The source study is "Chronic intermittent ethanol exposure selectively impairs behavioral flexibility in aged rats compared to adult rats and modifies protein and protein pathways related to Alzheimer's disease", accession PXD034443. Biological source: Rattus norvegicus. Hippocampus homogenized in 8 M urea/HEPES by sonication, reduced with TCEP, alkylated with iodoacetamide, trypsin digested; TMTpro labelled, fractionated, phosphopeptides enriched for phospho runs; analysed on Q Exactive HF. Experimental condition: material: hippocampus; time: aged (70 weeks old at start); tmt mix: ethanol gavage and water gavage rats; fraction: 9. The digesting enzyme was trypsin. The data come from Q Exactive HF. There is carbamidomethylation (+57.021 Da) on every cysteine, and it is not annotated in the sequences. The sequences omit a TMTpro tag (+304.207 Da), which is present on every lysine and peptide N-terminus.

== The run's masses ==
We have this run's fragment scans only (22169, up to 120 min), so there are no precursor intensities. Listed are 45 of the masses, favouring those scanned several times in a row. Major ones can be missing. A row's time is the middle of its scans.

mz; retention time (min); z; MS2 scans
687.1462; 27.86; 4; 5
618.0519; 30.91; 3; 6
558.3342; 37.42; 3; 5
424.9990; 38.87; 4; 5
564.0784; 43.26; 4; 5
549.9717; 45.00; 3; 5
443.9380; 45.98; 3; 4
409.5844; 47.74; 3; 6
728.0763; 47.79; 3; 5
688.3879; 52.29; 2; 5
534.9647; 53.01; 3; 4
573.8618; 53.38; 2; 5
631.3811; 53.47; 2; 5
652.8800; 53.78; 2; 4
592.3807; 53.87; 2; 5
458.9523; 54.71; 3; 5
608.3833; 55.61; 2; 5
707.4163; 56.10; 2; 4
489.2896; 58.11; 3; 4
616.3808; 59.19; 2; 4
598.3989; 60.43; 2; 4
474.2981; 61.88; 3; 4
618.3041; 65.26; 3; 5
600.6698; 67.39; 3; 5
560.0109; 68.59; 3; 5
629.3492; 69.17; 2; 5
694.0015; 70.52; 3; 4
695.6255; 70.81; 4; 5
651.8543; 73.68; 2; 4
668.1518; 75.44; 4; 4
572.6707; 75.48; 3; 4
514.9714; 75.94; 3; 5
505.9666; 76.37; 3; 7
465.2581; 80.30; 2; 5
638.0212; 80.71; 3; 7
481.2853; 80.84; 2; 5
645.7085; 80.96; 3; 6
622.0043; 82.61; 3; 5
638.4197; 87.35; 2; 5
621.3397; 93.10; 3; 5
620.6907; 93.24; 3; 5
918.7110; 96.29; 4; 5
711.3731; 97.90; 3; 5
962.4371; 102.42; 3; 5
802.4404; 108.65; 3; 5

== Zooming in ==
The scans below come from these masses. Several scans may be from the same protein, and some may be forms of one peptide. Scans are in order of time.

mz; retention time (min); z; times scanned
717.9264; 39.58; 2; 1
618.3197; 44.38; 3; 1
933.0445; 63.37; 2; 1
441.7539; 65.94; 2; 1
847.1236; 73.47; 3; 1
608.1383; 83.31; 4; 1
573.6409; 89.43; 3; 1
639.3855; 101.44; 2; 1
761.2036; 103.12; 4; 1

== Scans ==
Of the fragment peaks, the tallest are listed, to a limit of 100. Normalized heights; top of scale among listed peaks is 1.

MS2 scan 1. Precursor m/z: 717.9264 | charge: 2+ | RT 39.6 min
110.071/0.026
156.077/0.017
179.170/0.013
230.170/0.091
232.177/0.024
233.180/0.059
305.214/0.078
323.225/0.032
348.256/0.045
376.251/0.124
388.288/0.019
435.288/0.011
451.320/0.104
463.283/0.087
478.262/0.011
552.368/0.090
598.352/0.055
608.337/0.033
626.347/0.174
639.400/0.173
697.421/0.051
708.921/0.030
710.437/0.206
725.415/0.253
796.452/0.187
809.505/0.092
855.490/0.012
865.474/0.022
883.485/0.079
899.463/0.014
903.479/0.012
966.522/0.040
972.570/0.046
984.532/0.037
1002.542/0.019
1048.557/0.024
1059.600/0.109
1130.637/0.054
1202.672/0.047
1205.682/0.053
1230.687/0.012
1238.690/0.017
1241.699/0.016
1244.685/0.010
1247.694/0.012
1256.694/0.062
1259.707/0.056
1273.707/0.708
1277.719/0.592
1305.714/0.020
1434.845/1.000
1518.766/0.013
Candidates, best first: {"ASYVASTK": "very high, 99%"}
Protein: Catenin alpha-2 (Ctnna2, A0ABK0LFY4)
Peaks accounted for: precursor 1434.845, b_4 725.415, y_4 710.437, b_5 796.452, b_3 626.347, y_3 639.400, b_1 376.251, y_7 1059.600, y_1 451.320, y_5 809.505, y_2 552.368, b_2 463.283, b_6 883.485, tag ion 305.214, a_3 598.352, a_4 697.421, y_6 972.570, a_1 348.256, b_7-H2O 966.522, b_7 984.532, b_3-H2O 608.337, precursor-H2O^2 708.921, b_6-H2O 865.474, a_6 855.490, a_2 435.288

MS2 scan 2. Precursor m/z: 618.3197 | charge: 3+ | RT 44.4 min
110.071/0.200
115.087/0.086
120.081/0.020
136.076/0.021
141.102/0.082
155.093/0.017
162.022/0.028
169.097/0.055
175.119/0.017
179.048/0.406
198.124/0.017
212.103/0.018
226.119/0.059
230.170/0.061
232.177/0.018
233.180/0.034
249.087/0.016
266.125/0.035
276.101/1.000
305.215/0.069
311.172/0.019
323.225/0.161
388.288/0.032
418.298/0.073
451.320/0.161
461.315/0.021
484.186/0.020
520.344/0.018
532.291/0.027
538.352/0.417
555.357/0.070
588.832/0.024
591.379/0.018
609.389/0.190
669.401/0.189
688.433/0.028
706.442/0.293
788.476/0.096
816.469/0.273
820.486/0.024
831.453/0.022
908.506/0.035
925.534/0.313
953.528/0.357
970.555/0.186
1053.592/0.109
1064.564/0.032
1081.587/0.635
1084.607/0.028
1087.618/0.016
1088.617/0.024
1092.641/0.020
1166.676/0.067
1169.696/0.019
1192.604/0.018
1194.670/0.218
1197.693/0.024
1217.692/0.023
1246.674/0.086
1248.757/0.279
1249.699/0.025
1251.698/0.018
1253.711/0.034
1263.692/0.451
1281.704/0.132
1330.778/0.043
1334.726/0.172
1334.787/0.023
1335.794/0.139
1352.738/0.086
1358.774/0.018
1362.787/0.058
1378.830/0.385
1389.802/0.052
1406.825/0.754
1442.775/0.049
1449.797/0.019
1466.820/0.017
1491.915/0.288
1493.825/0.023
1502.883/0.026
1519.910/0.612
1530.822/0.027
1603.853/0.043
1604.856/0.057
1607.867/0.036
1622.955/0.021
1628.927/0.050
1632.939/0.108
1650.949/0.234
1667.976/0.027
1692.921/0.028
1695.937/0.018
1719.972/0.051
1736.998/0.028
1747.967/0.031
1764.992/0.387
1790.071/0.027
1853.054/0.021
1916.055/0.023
Candidates, best first: {"LHNFHQLSAPQPC": "very high, 99%"}
Protein: Protein arginine N-methyltransferase 5 (Prmt5, A6KGU5)
Peaks accounted for: y_2 276.101, b_6 1081.587, b_8-H2O 1263.692, y_1 179.048, b_5 953.528, a_5 925.534, b_4 816.469, b_7 1194.670, imm H 110.071, b_3 669.401, b_9-H2O 1334.726, b_8 1281.704, a_6 1053.592, a_4 788.476, b_9 1352.738, b_1 418.298, b_2 555.357, tag ion 305.215, a_7 1166.676, a_8 1253.711, b_6-NH3 1064.564, b_6-H2O^2 532.291, b_7-H2O^2 588.832, y_4-NH3 484.186, imm F 120.081, b_10 1449.797

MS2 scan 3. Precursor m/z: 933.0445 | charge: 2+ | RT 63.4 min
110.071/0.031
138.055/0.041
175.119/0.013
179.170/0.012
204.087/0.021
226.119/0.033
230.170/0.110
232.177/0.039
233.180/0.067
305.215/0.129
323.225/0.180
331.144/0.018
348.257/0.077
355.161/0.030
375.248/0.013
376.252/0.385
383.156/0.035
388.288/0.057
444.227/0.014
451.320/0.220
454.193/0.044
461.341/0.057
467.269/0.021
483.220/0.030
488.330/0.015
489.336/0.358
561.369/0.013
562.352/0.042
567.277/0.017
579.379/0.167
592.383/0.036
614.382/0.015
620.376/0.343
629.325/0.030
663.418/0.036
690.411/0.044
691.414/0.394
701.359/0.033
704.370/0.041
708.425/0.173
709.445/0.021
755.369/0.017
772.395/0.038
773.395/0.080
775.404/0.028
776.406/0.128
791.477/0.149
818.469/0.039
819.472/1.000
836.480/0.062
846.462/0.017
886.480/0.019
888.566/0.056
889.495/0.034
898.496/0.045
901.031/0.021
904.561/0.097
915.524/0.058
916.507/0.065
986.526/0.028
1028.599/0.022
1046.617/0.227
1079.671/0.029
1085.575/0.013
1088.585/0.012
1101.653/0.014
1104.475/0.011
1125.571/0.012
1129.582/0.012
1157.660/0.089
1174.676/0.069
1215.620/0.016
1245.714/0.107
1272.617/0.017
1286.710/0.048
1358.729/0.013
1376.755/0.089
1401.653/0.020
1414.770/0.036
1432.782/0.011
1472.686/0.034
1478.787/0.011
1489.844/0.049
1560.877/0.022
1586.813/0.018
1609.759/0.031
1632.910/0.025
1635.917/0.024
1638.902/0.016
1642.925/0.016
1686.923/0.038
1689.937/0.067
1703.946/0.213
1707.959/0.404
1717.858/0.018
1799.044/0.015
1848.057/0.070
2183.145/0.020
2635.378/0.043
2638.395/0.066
Candidates, best first: {"AIMAQLPQEQK": "very high, 99%"}
Protein: a variant or close relative of Catenin alpha-2 (Ctnna2, A0ABK0LFY4)
Peaks accounted for: b_5 819.472, b_4 691.414, b_1 376.252, b_2 489.336, b_3 620.376, y_6 1046.617, y_1 451.320, y_3 708.425, y_2 579.379, a_5 791.477, tag ion 305.215, y_8 1245.714, y_9 1376.755, b_8 1157.660, a_1 348.257, y_7 1174.676, y_5-NH3 916.507, y_4 836.480, b_6-NH3 915.524, a_2 461.341, y_10 1489.844, b_9 1286.710, y_3-H2O 690.411, y_2-NH3 562.352, y_4-H2O 818.469, a_3 592.383, b_10 1414.770, a_4 663.418, internal PQ 226.119, internal PQE 355.161, internal PQEQ 483.220, y_6-H2O 1028.599, y_5^2 467.269, internal MAQ 331.144, internal IMAQ 444.227, y_2-H2O 561.369

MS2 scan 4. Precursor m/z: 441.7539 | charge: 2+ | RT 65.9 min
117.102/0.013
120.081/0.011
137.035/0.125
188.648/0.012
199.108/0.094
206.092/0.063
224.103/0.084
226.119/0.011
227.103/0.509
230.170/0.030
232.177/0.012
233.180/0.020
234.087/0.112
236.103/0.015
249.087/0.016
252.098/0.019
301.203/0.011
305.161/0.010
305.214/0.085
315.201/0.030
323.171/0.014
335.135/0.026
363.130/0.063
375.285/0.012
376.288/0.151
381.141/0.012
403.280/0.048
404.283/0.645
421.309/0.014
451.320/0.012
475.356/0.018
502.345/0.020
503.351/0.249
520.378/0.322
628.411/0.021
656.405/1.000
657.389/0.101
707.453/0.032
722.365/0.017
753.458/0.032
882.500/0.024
Candidates, best first: no peptide assigned

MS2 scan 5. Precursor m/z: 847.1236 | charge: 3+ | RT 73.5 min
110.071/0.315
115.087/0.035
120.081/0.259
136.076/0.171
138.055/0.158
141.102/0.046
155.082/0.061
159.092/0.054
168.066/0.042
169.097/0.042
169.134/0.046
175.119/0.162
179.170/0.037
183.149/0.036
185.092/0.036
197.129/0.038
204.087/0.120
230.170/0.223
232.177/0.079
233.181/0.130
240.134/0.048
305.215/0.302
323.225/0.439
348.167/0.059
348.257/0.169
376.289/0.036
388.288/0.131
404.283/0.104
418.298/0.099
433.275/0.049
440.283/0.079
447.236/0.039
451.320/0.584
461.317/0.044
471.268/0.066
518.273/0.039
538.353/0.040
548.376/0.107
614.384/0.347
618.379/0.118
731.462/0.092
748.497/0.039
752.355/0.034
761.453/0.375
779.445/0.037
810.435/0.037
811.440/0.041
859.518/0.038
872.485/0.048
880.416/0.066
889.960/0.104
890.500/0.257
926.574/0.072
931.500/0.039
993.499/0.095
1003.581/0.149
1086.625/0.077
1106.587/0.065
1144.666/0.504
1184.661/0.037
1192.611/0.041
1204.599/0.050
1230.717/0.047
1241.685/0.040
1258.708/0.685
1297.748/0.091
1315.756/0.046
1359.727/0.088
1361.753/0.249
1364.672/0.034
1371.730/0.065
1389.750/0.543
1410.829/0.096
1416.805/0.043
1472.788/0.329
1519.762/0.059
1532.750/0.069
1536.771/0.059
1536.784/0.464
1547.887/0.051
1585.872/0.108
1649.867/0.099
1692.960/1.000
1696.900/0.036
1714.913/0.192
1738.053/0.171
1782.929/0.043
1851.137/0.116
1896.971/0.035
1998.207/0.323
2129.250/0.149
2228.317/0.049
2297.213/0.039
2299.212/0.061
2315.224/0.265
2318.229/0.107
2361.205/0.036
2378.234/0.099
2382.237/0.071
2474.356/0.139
Candidates, best first: {"RPLSVATDNMM[+15.9949]LEFYK": "high, 95%", "RPLSVATDNM[+15.9949]MLEFYK": "very low, 5%"}
Too few site-determining ions to place the modification firmly.
Protein: Rho GTPase-activating protein 44 (Arhgap44, F1LQX4)
Peaks accounted for, taking the likeliest candidate: b_9 1258.708, y_1 451.320, b_10 1389.750, b_8 1144.666, b_11 1536.784, y_3 761.453, y_2 614.384, b_11-CH4SO 1472.788, tag ion 305.215, imm F 120.081, y_4 890.500, a_10 1361.753, b_13-CH4SO 1714.913, imm Y 136.076, y_5 1003.581, b_12-CH4SO 1585.872, b_13^2 889.960, b_12 1649.867, y_6-CH4SO 1086.625, b_10-H2O 1371.730, b_11-NH3 1519.762, y_4-H2O 872.485, a_9 1230.717, b_1 461.317, b_9-NH3 1241.685

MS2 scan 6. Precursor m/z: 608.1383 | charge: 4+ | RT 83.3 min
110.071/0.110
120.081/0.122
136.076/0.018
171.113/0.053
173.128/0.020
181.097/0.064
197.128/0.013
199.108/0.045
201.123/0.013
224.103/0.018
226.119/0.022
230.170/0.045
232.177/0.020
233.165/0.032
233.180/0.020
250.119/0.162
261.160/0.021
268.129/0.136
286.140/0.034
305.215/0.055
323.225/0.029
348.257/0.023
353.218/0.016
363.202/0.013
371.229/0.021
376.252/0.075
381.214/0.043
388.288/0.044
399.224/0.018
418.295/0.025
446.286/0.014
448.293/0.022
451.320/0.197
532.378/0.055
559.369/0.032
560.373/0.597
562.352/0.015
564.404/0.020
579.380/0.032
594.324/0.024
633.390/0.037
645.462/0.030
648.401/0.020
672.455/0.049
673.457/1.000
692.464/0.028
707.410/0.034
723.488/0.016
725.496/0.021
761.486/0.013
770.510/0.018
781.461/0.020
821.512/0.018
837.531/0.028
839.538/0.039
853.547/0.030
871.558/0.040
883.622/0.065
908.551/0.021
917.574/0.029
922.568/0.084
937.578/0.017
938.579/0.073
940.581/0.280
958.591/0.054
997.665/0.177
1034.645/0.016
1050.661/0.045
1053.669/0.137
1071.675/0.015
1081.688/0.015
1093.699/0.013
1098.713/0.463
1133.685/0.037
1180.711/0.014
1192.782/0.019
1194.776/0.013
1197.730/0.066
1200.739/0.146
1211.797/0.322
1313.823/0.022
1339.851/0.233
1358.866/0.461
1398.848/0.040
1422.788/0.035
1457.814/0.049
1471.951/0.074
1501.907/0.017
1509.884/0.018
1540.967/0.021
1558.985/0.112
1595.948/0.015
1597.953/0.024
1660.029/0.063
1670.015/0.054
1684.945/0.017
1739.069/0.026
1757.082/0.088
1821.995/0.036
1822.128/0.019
Candidates, best first: {"AAILPTSIFLTNKK": "very high, 99%"}
Protein: Protein arginine N-methyltransferase 5 (Prmt5, A6KGU5)
Peaks accounted for: b_4 673.457, b_3 560.373, y_4 1098.713, y_6 1358.866, y_5 1211.797, b_7-H2O 940.581, y_1 451.320, y_3 997.665, b_9-H2O 1200.739, b_8-H2O 1053.669, internal PTS-H2O 268.129, imm F 120.081, y_8 1558.985, y_10 1757.082, b_1 376.252, y_7 1471.951, y_2 883.622, internal PT-H2O 181.097, y_9 1660.029, a_3 532.378, tag ion 305.215, b_7 958.591, internal PT-CO 171.113, internal PT 199.108, b_6 871.558, internal PTS 286.140, internal IF-CO 233.165, b_6-H2O 853.547, a_4 645.462, y_10-H2O 1739.069, a_1 348.257, b_10-H2O 1313.823, internal IF 261.160, y_8-H2O 1540.967, internal TNK 648.401, internal SI-CO 173.128, y_9-H2O^2 821.512, b_5 770.510, internal LPTS 399.224, y_4-NH3 1081.688, b_8 1071.675, internal LTNK 761.486, y_5-NH3 1194.776, internal SI 201.123

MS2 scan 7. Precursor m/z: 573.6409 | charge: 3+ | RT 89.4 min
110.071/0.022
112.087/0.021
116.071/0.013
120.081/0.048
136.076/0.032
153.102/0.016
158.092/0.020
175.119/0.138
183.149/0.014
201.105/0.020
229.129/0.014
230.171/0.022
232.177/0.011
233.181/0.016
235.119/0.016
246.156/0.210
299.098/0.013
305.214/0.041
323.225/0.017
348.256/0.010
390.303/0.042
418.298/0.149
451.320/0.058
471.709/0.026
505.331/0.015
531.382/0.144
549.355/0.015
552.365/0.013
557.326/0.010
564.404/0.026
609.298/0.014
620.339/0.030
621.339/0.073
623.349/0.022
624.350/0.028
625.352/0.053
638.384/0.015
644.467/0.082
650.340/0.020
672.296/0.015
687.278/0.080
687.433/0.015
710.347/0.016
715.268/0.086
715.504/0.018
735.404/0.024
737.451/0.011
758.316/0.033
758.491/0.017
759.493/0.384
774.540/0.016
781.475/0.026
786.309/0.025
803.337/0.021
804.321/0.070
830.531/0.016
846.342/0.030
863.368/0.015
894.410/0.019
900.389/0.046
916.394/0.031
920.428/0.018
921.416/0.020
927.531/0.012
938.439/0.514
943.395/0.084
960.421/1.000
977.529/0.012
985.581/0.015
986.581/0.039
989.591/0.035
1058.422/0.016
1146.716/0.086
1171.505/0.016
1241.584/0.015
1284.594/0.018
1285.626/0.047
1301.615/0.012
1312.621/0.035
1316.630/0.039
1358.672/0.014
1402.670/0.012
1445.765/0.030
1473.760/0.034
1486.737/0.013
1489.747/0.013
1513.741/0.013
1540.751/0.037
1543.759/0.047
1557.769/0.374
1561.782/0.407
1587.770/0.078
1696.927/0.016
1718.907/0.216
Candidates, best first: {"IILDPMTFSEAR with a sodium ion in place of a proton (+21.982 Da) (unlocalised)": "high, 90%"}
Protein: Catenin alpha-2 (Ctnna2, A0ABK0LFY4)
Peaks accounted for: y_8 938.439, precursor 1718.907, y_2 246.156, b_1 418.298, b_2 531.382, y_1 175.119, b_3 644.467, imm F 120.081, a_1 390.303, tag ion 305.214, b_10 1473.760, a_10 1445.765, b_4 781.475, imm R-NH3 112.087, y_1-NH3 158.092, y_8-NH3 921.416, y_8-H2O 920.428, y_11-NH3 1284.594, y_6 710.347, y_10-NH3 1171.505, y_9-NH3 1058.422, y_2-NH3 229.129, y_5 609.298, y_11 1301.615

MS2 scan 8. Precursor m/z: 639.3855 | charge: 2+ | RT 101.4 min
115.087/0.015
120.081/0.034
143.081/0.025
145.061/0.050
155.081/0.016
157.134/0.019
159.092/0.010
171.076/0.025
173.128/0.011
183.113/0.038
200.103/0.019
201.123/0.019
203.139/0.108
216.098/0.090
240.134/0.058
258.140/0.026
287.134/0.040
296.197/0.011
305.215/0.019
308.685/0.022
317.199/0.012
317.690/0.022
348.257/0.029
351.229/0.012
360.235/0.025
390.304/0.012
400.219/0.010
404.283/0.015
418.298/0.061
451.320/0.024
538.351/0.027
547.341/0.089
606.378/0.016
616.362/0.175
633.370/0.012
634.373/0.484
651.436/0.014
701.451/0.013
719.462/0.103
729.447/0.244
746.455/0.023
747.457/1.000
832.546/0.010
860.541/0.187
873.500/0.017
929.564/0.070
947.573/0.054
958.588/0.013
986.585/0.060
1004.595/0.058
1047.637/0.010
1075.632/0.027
Candidates, best first: {"LESIISGAAL": "very high, 99%"}
Protein: Catenin alpha-2 (Ctnna2, A0ABK0LFY4)
Peaks accounted for: b_4 747.457, b_3 634.373, b_4-H2O 729.447, b_5 860.541, b_3-H2O 616.362, y_2 203.139, a_4 719.462, internal SGA 216.098, b_2 547.341, b_6-H2O 929.564, b_1 418.298, b_7-H2O 986.585, b_7 1004.595, b_6 947.573, internal SG 145.061, internal SGAA 287.134, internal SI-H2O 183.113, b_8 1075.632, internal AA 143.081, internal SI 201.123, tag ion 305.215, internal GAA 200.103, a_3 606.378, internal AA-CO 115.087, a_1 390.304, internal SI-CO 173.128, a_5 832.546, y_5-H2O 400.219, a_8 1047.637

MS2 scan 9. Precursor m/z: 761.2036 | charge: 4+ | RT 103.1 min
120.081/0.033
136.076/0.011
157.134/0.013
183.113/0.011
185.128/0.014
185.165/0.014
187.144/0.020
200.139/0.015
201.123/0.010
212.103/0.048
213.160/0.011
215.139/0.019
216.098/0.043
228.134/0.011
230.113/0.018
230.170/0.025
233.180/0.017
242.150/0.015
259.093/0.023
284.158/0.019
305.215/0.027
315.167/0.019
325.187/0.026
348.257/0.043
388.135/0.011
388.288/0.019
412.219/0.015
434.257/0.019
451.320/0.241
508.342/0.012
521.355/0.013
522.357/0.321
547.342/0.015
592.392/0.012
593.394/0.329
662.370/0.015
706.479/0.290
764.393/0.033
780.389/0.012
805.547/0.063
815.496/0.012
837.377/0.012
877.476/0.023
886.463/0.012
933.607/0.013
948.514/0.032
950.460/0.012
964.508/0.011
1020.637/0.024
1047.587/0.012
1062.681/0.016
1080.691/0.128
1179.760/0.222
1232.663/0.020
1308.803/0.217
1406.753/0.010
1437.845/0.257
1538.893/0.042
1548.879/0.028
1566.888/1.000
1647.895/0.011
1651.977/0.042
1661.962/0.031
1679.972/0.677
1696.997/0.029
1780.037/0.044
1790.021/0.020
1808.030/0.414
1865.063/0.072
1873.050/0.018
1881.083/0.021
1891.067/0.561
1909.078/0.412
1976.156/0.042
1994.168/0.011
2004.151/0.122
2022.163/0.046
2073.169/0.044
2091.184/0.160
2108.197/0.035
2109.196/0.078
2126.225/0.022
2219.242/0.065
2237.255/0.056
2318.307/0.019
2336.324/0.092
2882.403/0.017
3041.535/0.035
Candidates, best first: {"ELTKVEEEIQTLSQVLAAK": "very high, 99%"}
Protein: Tumor protein D52 (Tpd52, A0ABK0LBP7)
Peaks accounted for: b_8 1566.888, b_9 1679.972, b_11-H2O 1891.067, b_10 1808.030, b_11 1909.078, y_3 593.394, y_2 522.357, y_4 706.479, b_7 1437.845, y_1 451.320, b_5 1179.760, b_6 1308.803, b_13-H2O 2091.184, b_4 1080.691, b_12-H2O 2004.151, b_15 2336.324, b_13 2109.196, b_14-H2O 2219.242, y_5 805.547, b_14 2237.255, internal QT-H2O 212.103, b_12 2022.163, a_10 1780.037, internal SQ 216.098, a_9 1651.977, a_8 1538.893, b_9-H2O 1661.962, b_8-H2O 1548.879, tag ion 305.215, y_7 1020.637, internal EE 259.093, a_11 1881.083, b_10-H2O 1790.021, internal LT-CO 187.144, internal LT 215.139, b_15-H2O 2318.307, internal SQV 315.167, b_1 434.257, internal QT 230.113, b_4-H2O 1062.681, internal QV-CO 200.139, internal IQ 242.150, b_2 547.342, internal LA 185.128, internal VL-CO 185.165, y_6 933.607, internal LA-CO 157.134, internal VL 213.160, internal EEE 388.135, internal LS-H2O 183.113, internal QV 228.134, a_12 1994.168, internal LS 201.123

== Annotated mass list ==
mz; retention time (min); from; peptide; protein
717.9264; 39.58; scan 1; ASYVASTK; Ctnna2
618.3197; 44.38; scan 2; LHNFHQLSAPQPC; Prmt5
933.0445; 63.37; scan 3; AIMAQLPQEQK; a variant or close relative of Ctnna2
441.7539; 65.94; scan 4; unknown; -
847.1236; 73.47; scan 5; RPLSVATDNMM[+15.9949]LEFYK (site uncertain); Arhgap44
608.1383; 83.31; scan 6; AAILPTSIFLTNKK; Prmt5
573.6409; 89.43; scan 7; IILDPMTFSEAR, carrying a sodium ion in place of a proton (+21.982 Da) at an undetermined site; Ctnna2
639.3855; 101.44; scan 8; LESIISGAAL; Ctnna2
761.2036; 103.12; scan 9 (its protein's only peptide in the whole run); ELTKVEEEIQTLSQVLAAK; Tpd52 (rests on one peptide)

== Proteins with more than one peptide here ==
- Scans 1, 3, 7 and 8: 4 peptides of Catenin alpha-2 (Ctnna2, A0ABK0LFY4) or of its close relatives.
- Scans 2 and 6: 2 peptides of Protein arginine N-methyltransferase 5 (Prmt5, A6KGU5). These scans cover residues 228-241 and 506-518 of its 637 residues.